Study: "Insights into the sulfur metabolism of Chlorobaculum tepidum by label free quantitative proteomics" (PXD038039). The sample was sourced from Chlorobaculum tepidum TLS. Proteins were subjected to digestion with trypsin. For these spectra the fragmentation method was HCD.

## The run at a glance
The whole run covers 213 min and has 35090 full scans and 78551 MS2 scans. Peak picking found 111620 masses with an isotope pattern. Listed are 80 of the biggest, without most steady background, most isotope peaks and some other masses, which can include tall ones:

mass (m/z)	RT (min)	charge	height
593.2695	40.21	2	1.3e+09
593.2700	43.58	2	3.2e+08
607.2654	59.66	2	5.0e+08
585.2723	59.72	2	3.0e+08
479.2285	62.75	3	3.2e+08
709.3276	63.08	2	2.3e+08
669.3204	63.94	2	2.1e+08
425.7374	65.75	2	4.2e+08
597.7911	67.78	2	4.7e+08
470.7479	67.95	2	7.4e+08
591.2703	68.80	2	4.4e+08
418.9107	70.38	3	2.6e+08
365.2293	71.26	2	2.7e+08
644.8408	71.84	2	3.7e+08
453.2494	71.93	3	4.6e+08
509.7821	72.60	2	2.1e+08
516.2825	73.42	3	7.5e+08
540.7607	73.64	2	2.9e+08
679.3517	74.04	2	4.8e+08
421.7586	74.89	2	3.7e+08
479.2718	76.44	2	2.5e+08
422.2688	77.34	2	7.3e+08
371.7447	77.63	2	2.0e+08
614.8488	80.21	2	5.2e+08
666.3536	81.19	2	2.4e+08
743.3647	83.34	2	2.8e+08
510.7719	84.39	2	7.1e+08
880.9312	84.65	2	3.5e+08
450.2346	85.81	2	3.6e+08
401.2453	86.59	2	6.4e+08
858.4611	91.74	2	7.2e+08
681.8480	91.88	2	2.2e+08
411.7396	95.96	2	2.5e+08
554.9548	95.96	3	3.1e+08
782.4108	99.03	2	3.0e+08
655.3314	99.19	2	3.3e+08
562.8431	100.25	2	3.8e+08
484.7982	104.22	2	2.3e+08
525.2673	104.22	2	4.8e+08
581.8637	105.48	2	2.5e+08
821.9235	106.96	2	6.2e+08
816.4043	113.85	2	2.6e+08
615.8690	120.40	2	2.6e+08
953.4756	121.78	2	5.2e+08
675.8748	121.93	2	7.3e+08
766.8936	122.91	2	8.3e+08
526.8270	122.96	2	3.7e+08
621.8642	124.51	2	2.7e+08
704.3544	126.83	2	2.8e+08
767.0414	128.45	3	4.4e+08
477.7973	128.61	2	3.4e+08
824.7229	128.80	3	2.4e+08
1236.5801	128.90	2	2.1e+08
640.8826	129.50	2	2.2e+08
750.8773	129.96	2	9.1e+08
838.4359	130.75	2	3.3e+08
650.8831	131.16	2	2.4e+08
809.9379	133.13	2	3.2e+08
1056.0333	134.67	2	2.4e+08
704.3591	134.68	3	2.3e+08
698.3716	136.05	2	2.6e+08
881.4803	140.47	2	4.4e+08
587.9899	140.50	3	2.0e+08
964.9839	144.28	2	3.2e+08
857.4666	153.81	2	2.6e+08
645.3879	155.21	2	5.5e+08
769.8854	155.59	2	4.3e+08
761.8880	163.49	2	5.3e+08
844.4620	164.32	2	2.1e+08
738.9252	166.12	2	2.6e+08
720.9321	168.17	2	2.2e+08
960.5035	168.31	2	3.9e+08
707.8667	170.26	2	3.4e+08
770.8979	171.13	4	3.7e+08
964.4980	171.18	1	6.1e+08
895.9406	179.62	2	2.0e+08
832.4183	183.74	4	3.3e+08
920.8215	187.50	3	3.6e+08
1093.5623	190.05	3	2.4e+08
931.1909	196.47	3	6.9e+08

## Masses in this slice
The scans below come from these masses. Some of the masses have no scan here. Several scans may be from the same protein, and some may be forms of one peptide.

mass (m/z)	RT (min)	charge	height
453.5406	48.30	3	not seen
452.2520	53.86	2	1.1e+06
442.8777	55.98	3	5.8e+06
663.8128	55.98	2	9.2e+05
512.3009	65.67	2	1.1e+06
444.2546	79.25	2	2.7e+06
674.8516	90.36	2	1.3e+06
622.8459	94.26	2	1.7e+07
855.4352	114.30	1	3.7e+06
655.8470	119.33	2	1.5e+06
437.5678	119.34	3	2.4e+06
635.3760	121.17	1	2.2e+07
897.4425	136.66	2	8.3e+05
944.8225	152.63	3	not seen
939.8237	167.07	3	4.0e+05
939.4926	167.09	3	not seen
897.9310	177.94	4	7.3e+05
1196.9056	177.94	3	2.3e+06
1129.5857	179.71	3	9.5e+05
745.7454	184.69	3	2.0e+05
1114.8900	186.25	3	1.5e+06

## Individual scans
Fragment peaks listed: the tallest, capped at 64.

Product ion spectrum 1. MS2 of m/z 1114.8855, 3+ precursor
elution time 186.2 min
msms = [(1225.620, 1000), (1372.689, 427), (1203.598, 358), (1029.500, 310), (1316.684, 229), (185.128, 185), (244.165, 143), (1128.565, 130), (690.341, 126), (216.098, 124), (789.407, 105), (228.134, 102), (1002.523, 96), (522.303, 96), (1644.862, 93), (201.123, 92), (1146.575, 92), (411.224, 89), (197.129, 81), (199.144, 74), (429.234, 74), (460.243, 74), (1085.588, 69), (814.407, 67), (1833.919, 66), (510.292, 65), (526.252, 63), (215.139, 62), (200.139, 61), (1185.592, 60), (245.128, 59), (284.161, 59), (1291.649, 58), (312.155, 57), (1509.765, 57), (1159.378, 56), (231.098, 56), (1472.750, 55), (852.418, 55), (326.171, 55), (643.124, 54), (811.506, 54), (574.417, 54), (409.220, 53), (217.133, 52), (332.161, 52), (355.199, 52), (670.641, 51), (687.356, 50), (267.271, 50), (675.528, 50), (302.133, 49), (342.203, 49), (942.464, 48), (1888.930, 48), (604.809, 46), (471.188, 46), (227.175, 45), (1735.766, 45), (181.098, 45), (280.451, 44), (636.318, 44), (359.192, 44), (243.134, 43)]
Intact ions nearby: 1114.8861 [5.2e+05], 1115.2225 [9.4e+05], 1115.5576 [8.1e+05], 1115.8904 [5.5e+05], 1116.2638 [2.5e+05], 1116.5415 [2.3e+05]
Annotated peaks: 409.220 -> y3 +AYR | 522.303 -> y4 +L | 326.171 -> y5++ +E | 814.407 -> y6 +Y | 942.464 -> y7 +Q | 1029.500 -> y8 +S | 1128.565 -> y9 +V | 1225.620 -> y10 +P | 1372.689 -> y11 +F | 1833.919 -> y15 | 185.128 -> b2 +AL | 604.809 -> y10-NH3++ | 510.292 -> b5-H2O | 197.129 -> internal PV | 215.139 -> internal LE-CO | 216.098 -> internal TN | 217.133 -> internal FP-CO | 227.175 -> internal LL | 231.098 -> internal ET | 243.134 -> internal LE | 245.128 -> internal FP | 284.161 -> internal PVS | 302.133 -> internal TEA | 359.192 -> internal TEK
Putative peptide: ALLETEAFETEKFFTNVFPVSQYELAYR
Estimated confidence: 0.90
Next best: -
From: Chlorobiumquinone synthase BchC related protein (CT1197, Q8KD57)
Looks chimeric with: VVETVTGTVGSLIDASGITNILGGSGGVVGETIDR/3 at m/z 1115.26, with 199.144 -> b2 | 429.234 -> b4 | 690.341 -> y6 | 789.407 -> y7 | 1002.523 -> y10 | 1146.575 -> y12 | 1203.598 -> y13 | 1316.684 -> y14 | 1644.862 -> y17

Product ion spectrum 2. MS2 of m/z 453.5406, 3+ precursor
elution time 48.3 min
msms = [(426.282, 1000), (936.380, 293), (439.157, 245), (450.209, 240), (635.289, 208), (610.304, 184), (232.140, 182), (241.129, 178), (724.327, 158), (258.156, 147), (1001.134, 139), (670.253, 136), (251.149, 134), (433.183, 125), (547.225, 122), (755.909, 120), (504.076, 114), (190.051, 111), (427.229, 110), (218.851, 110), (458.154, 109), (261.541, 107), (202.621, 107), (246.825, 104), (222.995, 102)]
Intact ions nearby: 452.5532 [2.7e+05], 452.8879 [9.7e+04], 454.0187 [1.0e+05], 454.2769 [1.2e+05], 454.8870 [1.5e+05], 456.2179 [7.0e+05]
Annotated peaks: 232.140 -> y2 +GR | 450.209 -> y3 +W[+31.9898] | 635.289 -> y5 +AN | 936.380 -> y8 +GED | 724.327 -> b7 | 433.183 -> y3-NH3 | 547.225 -> y4-NH3 | 439.157 -> internal HGED
Putative peptide: TAIHGEDANW[+31.9898]GR
Estimated confidence: 0.40
Next best: -
From: Arginine biosynthesis bifunctional protein ArgJ (argJ, P59611), if the peptide is right

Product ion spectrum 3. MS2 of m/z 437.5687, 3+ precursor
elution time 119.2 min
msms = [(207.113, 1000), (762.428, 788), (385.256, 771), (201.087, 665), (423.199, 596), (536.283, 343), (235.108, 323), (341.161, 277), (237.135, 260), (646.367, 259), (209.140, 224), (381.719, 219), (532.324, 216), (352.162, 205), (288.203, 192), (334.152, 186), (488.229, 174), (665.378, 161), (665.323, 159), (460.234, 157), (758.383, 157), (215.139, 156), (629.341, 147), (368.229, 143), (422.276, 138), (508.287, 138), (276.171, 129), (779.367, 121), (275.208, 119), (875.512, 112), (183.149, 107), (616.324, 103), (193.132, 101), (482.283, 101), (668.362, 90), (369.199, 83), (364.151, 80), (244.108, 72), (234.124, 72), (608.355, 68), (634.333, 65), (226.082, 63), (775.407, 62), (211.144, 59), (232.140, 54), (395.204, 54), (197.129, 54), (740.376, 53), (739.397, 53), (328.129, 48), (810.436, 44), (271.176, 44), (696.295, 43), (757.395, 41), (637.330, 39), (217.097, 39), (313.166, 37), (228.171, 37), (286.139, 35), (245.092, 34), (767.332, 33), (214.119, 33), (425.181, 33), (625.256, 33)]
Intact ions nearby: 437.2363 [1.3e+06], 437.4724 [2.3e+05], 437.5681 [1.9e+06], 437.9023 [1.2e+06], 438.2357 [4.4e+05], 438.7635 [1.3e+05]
Annotated peaks: 288.203 -> y2 +LR | 385.256 -> y3 +P | 193.132 -> y3++ | 532.324 -> y4 +F | 646.367 -> y5 +N | 775.407 -> y6 +E | 237.135 -> b2 +HV | 352.162 -> b3 +D | 423.199 -> b4 +A | 536.283 -> b5 +L | 665.323 -> b6 +E | 779.367 -> b7 +N | 271.176 -> y2-NH3 | 368.229 -> y3-NH3 | 629.341 -> y5-NH3 | 757.395 -> y6-H2O | 758.383 -> y6-NH3 | 334.152 -> b3-H2O | 209.140 -> a2 | 395.204 -> a4 | 508.287 -> a5 | 637.330 -> a6 | 183.149 -> internal PL-CO | 211.144 -> internal PL | 286.139 -> internal VDA
Putative peptide: HVDALENFPLR
Estimated confidence: 0.99
Next best: -
From: Chlorobiumquinone synthase BchC related protein (CT1197, Q8KD57)
Looks chimeric with: AYAELPGWFKK/3 at m/z 437.24, with 235.108 -> b2 | 275.208 -> y2 | 422.276 -> y3 | 608.355 -> y4 | 665.378 -> y5 | 762.428 -> y6 | 875.512 -> y7

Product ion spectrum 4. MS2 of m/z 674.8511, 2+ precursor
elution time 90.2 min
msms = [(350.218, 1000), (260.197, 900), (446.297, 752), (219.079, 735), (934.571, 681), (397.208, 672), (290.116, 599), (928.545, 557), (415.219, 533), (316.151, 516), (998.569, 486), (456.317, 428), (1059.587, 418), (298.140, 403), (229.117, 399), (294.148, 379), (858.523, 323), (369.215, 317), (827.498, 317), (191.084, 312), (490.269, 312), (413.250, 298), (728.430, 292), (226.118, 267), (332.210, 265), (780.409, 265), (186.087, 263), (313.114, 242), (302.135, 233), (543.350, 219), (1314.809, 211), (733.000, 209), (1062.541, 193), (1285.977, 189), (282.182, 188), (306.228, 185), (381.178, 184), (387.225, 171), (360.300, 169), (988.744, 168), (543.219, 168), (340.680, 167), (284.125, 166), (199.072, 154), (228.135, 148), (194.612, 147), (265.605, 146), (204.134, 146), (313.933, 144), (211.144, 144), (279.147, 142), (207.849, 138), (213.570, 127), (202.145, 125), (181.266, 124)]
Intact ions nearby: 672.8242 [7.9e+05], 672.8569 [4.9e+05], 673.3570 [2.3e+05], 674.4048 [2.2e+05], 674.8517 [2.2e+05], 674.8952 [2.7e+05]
Annotated peaks: 456.317 -> y4 | 543.350 -> y5 +S | 728.430 -> y7 +AN | 827.498 -> y8 +V | 928.545 -> y9 +T | 1059.587 -> y10 +M | 219.079 -> b2 +M[+15.9949]A | 290.116 -> b3 +A | 226.118 -> b3-CH4SO | 191.084 -> a2
Putative peptide: M[+15.9949]AAMTVANSPLVK
Estimated confidence: 0.98
Next best: -
From: Arginine biosynthesis bifunctional protein ArgJ (argJ, P59611)

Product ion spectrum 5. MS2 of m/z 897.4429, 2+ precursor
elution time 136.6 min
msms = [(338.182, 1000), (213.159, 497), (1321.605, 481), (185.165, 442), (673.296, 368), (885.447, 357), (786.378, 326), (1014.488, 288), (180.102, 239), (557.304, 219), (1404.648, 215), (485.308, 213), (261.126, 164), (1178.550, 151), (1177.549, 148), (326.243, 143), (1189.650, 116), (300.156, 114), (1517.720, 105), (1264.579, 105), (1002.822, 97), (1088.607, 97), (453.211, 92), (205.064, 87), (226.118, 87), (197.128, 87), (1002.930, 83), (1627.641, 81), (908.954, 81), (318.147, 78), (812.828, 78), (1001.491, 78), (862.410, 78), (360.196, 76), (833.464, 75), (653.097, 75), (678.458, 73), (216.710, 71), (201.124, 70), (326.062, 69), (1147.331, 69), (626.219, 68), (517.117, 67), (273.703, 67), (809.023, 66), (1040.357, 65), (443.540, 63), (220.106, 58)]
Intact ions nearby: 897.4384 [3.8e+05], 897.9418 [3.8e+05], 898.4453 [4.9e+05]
Annotated peaks: 338.182 -> y2 +YR | 453.211 -> y3 +D | 673.296 -> y5 +GY | 786.378 -> y6 +L | 885.447 -> y7 +V | 1014.488 -> y8 +E | 1177.549 -> y9 +Y | 1264.579 -> y10 +S | 1321.605 -> y11 +G | 213.159 -> b2 +VL | 326.243 -> b3 +L | 1404.648 -> y12-CH4SO | 1517.720 -> y13-CH4SO | 185.165 -> a2 | 205.064 -> internal M[+15.9949]G | 261.126 -> internal LM[+15.9949] | 318.147 -> internal LM[+15.9949]G | 1178.550 -> y9 isotope
Putative peptide: VLLM[+15.9949]GSYEVLGYDYR
Estimated confidence: 0.99
Next best: -
From: Chlorobiumquinone synthase BchC related protein (CT1197, Q8KD57)

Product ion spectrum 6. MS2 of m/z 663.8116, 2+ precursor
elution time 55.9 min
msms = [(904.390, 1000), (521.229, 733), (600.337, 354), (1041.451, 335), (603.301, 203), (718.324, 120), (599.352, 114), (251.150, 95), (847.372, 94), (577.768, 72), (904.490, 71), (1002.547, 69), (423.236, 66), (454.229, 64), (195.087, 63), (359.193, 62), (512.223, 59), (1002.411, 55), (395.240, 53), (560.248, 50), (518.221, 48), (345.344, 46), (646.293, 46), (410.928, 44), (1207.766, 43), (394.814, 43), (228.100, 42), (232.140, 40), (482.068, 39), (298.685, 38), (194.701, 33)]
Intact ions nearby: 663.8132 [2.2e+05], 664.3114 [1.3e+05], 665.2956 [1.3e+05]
Annotated peaks: 232.140 -> y2 +GR | 603.301 -> y5 +ANW | 718.324 -> y6 +D | 847.372 -> y7 +E | 904.390 -> y8 +G | 1041.451 -> y9 +H | 521.229 -> y9++ | 577.768 -> y10++ +I | 423.236 -> b4 | 512.223 -> y9-H2O++ | 395.240 -> a4 | 195.087 -> internal HG | 251.150 -> internal IH
Putative peptide: TAIHGEDANWGR
Estimated confidence: 0.99
Next best: -
From: Arginine biosynthesis bifunctional protein ArgJ (argJ, P59611)

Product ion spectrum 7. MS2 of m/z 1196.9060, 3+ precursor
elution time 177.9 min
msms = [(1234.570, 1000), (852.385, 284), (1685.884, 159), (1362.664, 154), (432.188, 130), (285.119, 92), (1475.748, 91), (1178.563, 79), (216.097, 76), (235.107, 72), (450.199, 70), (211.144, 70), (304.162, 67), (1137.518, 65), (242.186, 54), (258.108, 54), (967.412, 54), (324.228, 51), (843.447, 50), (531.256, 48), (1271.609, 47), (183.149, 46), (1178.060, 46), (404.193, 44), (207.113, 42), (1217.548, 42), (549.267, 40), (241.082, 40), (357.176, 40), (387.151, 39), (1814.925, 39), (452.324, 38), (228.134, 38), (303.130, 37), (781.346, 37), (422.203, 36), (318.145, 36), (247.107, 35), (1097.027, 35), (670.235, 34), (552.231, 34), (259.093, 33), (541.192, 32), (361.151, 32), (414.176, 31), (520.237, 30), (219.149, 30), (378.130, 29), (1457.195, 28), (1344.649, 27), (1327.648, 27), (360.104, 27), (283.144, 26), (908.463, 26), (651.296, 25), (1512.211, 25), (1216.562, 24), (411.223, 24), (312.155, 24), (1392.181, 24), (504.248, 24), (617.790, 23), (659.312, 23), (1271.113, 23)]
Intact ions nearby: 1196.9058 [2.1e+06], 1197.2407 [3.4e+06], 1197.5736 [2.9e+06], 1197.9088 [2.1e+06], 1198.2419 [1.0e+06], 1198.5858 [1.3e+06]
Annotated peaks: 304.162 -> y2 +ER | 520.237 -> y4 +SE | 781.346 -> y6 +NF | 852.385 -> y7 +A | 967.412 -> y8 +D | 1137.518 -> y10 +GL | 1234.570 -> y11 +P | 617.790 -> y11++ | 1362.664 -> y12 +K | 1475.748 -> y13 +L | 1685.884 -> y15 +PI | 843.447 -> y15++ | 1814.925 -> y16 +E | 1271.113 -> y22++ | 1327.648 -> y23++ +L | 1392.181 -> y24++ +E | 216.097 -> b3 +SGA | 303.130 -> b4 +S | 450.199 -> b5 +F | 549.267 -> b6 +V | 1344.649 -> y12-H2O | 1512.211 -> y26-NH3++ | 285.119 -> b4-H2O | 432.188 -> b5-H2O | 531.256 -> b6-H2O | 659.312 -> b7-H2O | 422.203 -> a5 | 183.149 -> internal PI-CO | 207.113 -> internal SF-CO | 211.144 -> internal PI | 228.134 -> internal VQ | 235.107 -> internal SF | 241.082 -> internal EE-H2O | 242.186 -> internal LK | 258.108 -> internal QE | 259.093 -> internal EE | 324.228 -> internal PIL | 357.176 -> internal VQE | 360.104 -> internal DDE | 378.130 -> internal FDD | 387.151 -> internal QEE | 452.324 -> internal PILK | 504.248 -> internal FVQE | 541.192 -> internal YFDD | 1271.609 -> y22++ isotope
Putative peptide: SGASFVQEELSVYFDDEPILKPGLDANFSEER
Estimated confidence: 0.99
Next best: -
From: Arginine biosynthesis bifunctional protein ArgJ (argJ, P59611)

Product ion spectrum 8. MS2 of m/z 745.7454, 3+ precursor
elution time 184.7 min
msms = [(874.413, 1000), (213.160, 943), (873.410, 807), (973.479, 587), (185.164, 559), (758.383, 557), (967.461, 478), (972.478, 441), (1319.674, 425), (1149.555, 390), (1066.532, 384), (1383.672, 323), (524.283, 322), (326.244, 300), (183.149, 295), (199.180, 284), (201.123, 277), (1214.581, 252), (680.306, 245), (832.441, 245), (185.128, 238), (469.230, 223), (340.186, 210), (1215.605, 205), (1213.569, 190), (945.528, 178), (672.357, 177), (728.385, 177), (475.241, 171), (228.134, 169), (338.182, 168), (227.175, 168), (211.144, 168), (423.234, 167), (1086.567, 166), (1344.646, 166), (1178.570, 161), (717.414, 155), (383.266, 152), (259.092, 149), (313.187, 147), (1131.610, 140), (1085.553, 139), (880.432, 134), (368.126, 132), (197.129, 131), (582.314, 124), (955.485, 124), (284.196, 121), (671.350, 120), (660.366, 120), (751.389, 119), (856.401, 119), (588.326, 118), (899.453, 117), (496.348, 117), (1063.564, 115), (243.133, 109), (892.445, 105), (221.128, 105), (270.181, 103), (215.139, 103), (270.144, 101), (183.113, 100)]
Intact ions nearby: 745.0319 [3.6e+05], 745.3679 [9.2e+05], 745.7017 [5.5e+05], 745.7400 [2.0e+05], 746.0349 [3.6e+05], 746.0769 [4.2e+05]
Annotated peaks: 338.182 -> y2 +YR | 475.241 -> y3 +H | 588.326 -> y4 +L | 751.389 -> y5 +Y | 880.432 -> y6 +E | 967.461 -> y7 +S | 1066.532 -> y8 +V | 1213.569 -> y9 +M[+15.9949] | 1383.672 -> y11 +GL | 213.160 -> b2 +VL | 326.244 -> b3 +L | 496.348 -> b5 +LG | 1319.674 -> y11-CH4SO | 185.164 -> a2 | 228.134 -> internal GLG | 270.181 -> internal VGL | 284.196 -> internal LLG | 1214.581 -> y9 isotope
Putative peptide: VLLLGLGSVGLM[+15.9949]VSEYLHYR
Estimated confidence: 0.99
Next best: -
From: Chlorobiumquinone synthase BchC related protein (CT1197, Q8KD57)
Looks chimeric with: ALQYGM[+15.9949]PLEELVDSFTFTR/3 at m/z 745.03, with 185.128 -> b2 | 313.187 -> b3 | 423.234 -> y3 | 524.283 -> y4 | 671.350 -> y5 | 680.306 -> b6 | 758.383 -> y6 | 873.410 -> y7 | 972.478 -> y8

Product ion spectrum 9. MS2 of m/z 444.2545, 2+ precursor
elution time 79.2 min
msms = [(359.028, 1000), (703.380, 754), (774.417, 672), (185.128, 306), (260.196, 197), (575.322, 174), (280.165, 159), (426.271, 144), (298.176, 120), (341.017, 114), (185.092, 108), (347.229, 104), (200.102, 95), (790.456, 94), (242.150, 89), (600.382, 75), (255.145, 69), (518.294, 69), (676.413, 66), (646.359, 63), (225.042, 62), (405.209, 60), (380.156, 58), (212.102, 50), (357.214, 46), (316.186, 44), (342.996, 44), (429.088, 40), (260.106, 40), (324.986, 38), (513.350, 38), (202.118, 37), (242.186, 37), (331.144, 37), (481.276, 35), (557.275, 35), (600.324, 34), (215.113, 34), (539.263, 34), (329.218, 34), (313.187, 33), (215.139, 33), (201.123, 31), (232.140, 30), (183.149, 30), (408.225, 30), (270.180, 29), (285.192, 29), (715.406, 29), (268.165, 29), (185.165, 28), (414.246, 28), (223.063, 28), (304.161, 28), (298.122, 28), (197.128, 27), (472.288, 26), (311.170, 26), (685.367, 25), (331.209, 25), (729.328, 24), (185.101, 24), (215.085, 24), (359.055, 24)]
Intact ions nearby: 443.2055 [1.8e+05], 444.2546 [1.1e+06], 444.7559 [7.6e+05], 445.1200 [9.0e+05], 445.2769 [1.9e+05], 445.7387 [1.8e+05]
Annotated peaks: 260.196 -> y2 +LK | 347.229 -> y3 +S | 575.322 -> y5 +MP | 646.359 -> y6 +A | 703.380 -> y7 +G | 774.417 -> y8 +A | 185.128 -> b2 +IA | 242.150 -> b3 +G | 313.187 -> b4 +A | 242.186 -> y2-H2O | 329.218 -> y3-H2O | 426.271 -> y4-H2O | 685.367 -> y7-H2O | 285.192 -> a4 | 185.092 -> internal PS | 200.102 -> internal AGA | 201.123 -> internal SL | 260.106 -> internal GAM | 280.165 -> internal PSL-H2O | 298.176 -> internal PSL | 331.144 -> internal AGAM
Putative peptide: IAGAMPSLK
Estimated confidence: 0.99
Next best: -
From: Arginine biosynthesis bifunctional protein ArgJ (argJ, P59611)

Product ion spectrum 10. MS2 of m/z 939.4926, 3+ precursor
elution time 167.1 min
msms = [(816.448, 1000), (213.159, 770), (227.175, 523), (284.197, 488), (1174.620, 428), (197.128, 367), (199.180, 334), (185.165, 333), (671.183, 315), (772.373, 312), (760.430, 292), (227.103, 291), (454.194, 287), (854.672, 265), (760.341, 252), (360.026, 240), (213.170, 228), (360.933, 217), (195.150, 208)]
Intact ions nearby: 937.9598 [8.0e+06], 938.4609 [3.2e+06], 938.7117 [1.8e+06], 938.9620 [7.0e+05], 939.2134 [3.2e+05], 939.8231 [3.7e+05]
Annotated peaks: 816.448 -> y8 | 1174.620 -> y11 +MQV | 213.159 -> b2 +VL | 284.197 -> b3 +A | 195.150 -> b2-H2O | 185.165 -> a2 | 197.128 -> internal PV | 227.103 -> internal PE
Putative peptide: VLAYPVMPGSETIGQVMQVGPEVTSVK
Estimated confidence: 0.60
Next best: -
From: Chlorobiumquinone synthase BchC related protein (CT1197, Q8KD57), if the peptide is right

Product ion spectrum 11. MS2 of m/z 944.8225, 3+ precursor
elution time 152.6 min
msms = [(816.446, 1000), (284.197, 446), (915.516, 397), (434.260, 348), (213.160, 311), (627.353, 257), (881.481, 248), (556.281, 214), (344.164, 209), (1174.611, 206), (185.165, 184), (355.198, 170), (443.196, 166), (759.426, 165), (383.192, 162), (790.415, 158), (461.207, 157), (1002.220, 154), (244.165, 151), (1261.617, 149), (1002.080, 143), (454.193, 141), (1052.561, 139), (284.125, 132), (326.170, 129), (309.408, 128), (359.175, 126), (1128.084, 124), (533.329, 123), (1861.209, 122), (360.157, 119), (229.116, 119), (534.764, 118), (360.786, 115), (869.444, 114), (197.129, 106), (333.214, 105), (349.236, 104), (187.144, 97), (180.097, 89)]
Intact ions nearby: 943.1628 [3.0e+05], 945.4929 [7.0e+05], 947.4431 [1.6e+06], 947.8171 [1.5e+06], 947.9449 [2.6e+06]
Annotated peaks: 333.214 -> y3 +SVK | 434.260 -> y4 +T | 533.329 -> y5 +V | 759.426 -> y7 +PE | 816.446 -> y8 +G | 915.516 -> y9 +V | 1174.611 -> y11 +MQ | 213.160 -> b2 +VL | 284.197 -> b3 +A | 790.415 -> b7 | 1261.617 -> b12 | 185.165 -> a2 | 197.129 -> internal PV | 229.116 -> internal EV | 284.125 -> internal GPE | 326.170 -> internal PEV | 344.164 -> internal PVM[+15.9949] | 359.175 -> internal QVM | 383.192 -> internal VGPE
Putative peptide: VLAYPVM[+15.9949]PGSETIGQVMQVGPEVTSVK
Estimated confidence: 0.90
Next best: -
From: Chlorobiumquinone synthase BchC related protein (CT1197, Q8KD57)

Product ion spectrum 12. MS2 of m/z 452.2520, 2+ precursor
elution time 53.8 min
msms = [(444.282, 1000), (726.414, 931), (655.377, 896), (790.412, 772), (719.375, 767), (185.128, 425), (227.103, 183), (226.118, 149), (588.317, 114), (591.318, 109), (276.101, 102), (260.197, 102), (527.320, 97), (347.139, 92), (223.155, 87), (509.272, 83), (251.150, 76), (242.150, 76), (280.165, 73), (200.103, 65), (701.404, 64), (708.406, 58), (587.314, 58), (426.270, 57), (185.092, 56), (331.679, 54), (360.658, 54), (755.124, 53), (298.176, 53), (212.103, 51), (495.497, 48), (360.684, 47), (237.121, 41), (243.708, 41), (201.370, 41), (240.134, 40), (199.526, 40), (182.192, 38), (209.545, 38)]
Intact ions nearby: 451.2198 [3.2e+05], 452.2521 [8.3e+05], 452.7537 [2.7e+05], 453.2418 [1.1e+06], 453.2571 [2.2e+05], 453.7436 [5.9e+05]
Compared with scan 9, this peptide measures about 16.00 Da heavier. The peaks in common include that scan's b2, b3 and y2. Moved by the same mass: scan 9's y5 to 591.318, y7 to 719.375, y8 to 790.412.
Annotated peaks: 260.197 -> y2 +LK | 444.282 -> y4 +PS | 591.318 -> y5 +M[+15.9949] | 331.679 -> y6++ +A | 719.375 -> y7 +G | 790.412 -> y8 +A | 185.128 -> b2 +IA | 242.150 -> b3 +G | 426.270 -> y4-H2O | 527.320 -> y5-CH4SO | 655.377 -> y7-CH4SO | 726.414 -> y8-CH4SO | 185.092 -> internal PS | 200.103 -> internal AGA | 276.101 -> internal GAM[+15.9949] | 280.165 -> internal PSL-H2O | 298.176 -> internal PSL | 347.139 -> internal AGAM[+15.9949]
Putative peptide: IAGAM[+15.9949]PSLK
Estimated confidence: 0.99
Next best: -
From: Arginine biosynthesis bifunctional protein ArgJ (argJ, P59611)

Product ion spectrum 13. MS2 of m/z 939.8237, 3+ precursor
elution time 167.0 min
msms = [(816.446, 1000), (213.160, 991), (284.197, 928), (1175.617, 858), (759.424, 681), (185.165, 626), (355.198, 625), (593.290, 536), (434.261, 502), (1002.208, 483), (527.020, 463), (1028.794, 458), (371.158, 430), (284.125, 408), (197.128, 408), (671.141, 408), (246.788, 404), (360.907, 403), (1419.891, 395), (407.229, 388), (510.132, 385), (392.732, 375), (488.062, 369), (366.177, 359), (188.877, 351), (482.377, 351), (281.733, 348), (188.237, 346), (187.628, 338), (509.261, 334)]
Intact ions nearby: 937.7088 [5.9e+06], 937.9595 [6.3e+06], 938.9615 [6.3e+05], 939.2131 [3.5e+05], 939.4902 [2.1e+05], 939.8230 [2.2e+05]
Annotated peaks: 434.261 -> y4 | 759.424 -> y7 +PEV | 816.446 -> y8 +G | 213.160 -> b2 +VL | 284.197 -> b3 +A | 185.165 -> a2 | 284.125 -> internal GPE | 371.158 -> internal PGSE
Putative peptide: VLAYPVMPGSETIGQVMQVGPEVTSVK via the M+1 peak
Estimated confidence: 0.60
Next best: -
From: Chlorobiumquinone synthase BchC related protein (CT1197, Q8KD57), if the peptide is right

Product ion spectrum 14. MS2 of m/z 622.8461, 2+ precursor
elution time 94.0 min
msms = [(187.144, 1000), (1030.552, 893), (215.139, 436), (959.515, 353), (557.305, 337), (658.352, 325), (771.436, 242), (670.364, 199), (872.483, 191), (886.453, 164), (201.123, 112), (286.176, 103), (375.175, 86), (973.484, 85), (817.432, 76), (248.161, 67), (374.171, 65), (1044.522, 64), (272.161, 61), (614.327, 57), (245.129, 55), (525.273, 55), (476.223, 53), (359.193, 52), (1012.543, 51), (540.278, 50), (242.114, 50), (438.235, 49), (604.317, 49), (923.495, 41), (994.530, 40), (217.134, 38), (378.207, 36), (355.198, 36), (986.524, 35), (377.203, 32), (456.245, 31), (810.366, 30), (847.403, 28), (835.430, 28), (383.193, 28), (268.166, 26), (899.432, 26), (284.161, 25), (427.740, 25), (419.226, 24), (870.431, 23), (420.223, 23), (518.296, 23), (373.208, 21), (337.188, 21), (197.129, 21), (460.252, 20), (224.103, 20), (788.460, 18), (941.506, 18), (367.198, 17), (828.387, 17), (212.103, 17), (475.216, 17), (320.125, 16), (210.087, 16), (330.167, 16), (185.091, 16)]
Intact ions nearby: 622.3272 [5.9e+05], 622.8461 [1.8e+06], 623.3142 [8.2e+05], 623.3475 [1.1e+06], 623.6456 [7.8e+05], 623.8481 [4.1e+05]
Annotated peaks: 460.252 -> y4 | 557.305 -> y5 +P | 658.352 -> y6 +T | 771.436 -> y7 +I | 872.483 -> y8 +T | 959.515 -> y9 +S | 1030.552 -> y10 +A | 215.139 -> b2 +TI | 286.176 -> b3 +A | 373.208 -> b4 +S | 540.278 -> y5-NH3 | 427.740 -> y8-H2O++ | 941.506 -> y9-H2O | 1012.543 -> y10-H2O | 197.129 -> b2-H2O | 268.166 -> b3-H2O | 355.198 -> b4-H2O | 456.245 -> b5-H2O | 187.144 -> a2 | 614.327 -> p-NH3++ | 272.161 -> internal IAS | 383.193 -> internal PGLD
Putative peptide: TIASTITPGLDR
Estimated confidence: 0.99
Next best: -
From: Chlorobiumquinone synthase BchC related protein (CT1197, Q8KD57)

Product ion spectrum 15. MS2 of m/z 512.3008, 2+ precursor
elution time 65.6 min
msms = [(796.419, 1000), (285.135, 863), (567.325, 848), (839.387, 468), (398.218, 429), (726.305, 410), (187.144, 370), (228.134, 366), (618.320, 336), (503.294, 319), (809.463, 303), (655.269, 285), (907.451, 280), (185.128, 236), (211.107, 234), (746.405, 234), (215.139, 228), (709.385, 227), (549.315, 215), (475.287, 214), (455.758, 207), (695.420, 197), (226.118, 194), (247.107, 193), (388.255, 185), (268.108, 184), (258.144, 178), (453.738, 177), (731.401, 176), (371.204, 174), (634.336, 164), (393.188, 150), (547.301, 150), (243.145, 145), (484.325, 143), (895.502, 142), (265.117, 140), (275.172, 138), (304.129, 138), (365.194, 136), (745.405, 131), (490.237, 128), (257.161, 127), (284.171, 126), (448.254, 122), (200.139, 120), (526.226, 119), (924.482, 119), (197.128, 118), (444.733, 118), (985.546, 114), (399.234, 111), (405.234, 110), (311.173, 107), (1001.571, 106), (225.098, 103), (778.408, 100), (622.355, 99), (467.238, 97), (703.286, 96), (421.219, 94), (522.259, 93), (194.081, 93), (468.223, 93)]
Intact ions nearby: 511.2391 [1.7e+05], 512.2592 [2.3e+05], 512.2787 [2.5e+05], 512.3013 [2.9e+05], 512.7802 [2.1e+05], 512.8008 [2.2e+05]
Annotated peaks: 284.171 -> y2 +HK | 371.204 -> y3 +S | 567.325 -> y5 +PV | 695.420 -> y6 +K | 809.463 -> y7 +N | 405.234 -> y7++ | 455.758 -> y8++ +T | 215.139 -> b2 +LT | 549.315 -> y5-H2O | 197.128 -> b2-H2O | 311.173 -> b3-H2O | 187.144 -> a2 | 503.294 -> p-H2O++ | 421.219 -> internal PVSH
Putative peptide: LTNKPVSHK
Estimated confidence: 0.99
Next best: -
From: Chlorobiumquinone synthase BchC related protein (CT1197, Q8KD57)

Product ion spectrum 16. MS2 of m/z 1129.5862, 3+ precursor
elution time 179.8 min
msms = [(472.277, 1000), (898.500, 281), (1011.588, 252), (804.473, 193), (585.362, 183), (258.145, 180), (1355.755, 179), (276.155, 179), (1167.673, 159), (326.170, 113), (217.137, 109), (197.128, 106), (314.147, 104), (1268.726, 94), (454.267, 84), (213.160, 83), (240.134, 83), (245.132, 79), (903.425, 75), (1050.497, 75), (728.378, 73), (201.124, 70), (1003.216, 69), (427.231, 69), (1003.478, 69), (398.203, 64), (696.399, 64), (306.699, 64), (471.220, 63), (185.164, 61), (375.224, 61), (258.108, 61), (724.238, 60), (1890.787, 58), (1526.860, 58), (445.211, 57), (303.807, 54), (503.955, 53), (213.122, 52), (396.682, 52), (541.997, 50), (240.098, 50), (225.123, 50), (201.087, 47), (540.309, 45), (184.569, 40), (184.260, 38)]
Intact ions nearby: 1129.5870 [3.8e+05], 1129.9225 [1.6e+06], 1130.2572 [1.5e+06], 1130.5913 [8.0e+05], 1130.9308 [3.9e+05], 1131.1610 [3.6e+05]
Annotated peaks: 276.155 -> y2 +EK | 375.224 -> y3 +V | 472.277 -> y4 +P | 585.362 -> y5 +L | 898.500 -> y8 +GQQ | 1011.588 -> y9 +I | 1167.673 -> y11 +GV | 1268.726 -> y12 +T | 1355.755 -> y13 +S | 245.132 -> b2 +LM | 445.211 -> b4 +AE | 903.425 -> b9 | 1050.497 -> b10 +F | 258.145 -> y2-H2O | 454.267 -> y4-H2O | 696.399 -> y6-NH3 | 217.137 -> a2 | 185.164 -> internal VL-CO | 197.128 -> internal PV | 201.087 -> internal AE | 213.160 -> internal VL | 240.098 -> internal AGE-H2O | 258.108 -> internal AGE | 314.147 -> internal GQQ | 326.170 -> internal PVE | 427.231 -> internal IGQQ
Putative peptide: LMAESTAQAFDLNAGEVLVASTGVIGQQLPVEK
Estimated confidence: 0.90
Next best: -
From: Arginine biosynthesis bifunctional protein ArgJ (argJ, P59611)

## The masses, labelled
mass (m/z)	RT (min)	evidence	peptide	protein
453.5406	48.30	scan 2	TAIHGEDANW[+31.9898]GR (only a guess)	argJ, if the peptide is right
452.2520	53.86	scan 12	IAGAM[+15.9949]PSLK	argJ
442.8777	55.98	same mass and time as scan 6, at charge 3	TAIHGEDANWGR	argJ
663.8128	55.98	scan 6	TAIHGEDANWGR	argJ
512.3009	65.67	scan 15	LTNKPVSHK	Chlorobiumquinone synthase BchC related protein (Q8KD57)
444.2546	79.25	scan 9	IAGAMPSLK	argJ
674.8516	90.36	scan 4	M[+15.9949]AAMTVANSPLVK	argJ
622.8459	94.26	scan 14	TIASTITPGLDR	Chlorobiumquinone synthase BchC related protein (Q8KD57)
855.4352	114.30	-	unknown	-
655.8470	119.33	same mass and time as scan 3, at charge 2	HVDALENFPLR	Chlorobiumquinone synthase BchC related protein (Q8KD57)
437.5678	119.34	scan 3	HVDALENFPLR	Chlorobiumquinone synthase BchC related protein (Q8KD57)
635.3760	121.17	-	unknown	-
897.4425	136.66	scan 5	VLLM[+15.9949]GSYEVLGYDYR	Chlorobiumquinone synthase BchC related protein (Q8KD57)
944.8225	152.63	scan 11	VLAYPVM[+15.9949]PGSETIGQVMQVGPEVTSVK	Chlorobiumquinone synthase BchC related protein (Q8KD57)
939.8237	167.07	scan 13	VLAYPVMPGSETIGQVMQVGPEVTSVK via the M+1 peak (uncertain)	Chlorobiumquinone synthase BchC related protein (Q8KD57), if the peptide is right
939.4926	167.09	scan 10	VLAYPVMPGSETIGQVMQVGPEVTSVK (uncertain)	Chlorobiumquinone synthase BchC related protein (Q8KD57), if the peptide is right
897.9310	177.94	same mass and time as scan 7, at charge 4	SGASFVQEELSVYFDDEPILKPGLDANFSEER	argJ
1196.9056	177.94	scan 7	SGASFVQEELSVYFDDEPILKPGLDANFSEER	argJ
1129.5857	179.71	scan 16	LMAESTAQAFDLNAGEVLVASTGVIGQQLPVEK	argJ
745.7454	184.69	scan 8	VLLLGLGSVGLM[+15.9949]VSEYLHYR	Chlorobiumquinone synthase BchC related protein (Q8KD57)
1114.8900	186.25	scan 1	ALLETEAFETEKFFTNVFPVSQYELAYR	Chlorobiumquinone synthase BchC related protein (Q8KD57)

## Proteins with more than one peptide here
- Scans 1, 3, 5, 8, 11, 14 and 15: 7 peptides of Chlorobiumquinone synthase BchC related protein (CT1197, Q8KD57). These scans cover residues 35-46, 49-84, 153-172, 176-186, 236-250 and 275-302 of its 318 residues. Scans 10 and 13 may belong here too.
- Scans 4, 6, 7, 9, 12 and 16: 5 peptides of Arginine biosynthesis bifunctional protein ArgJ (argJ, P59611). These scans cover residues 98-139, 298-322 and 330-361 of its 404 residues. Scan 2 may belong here too.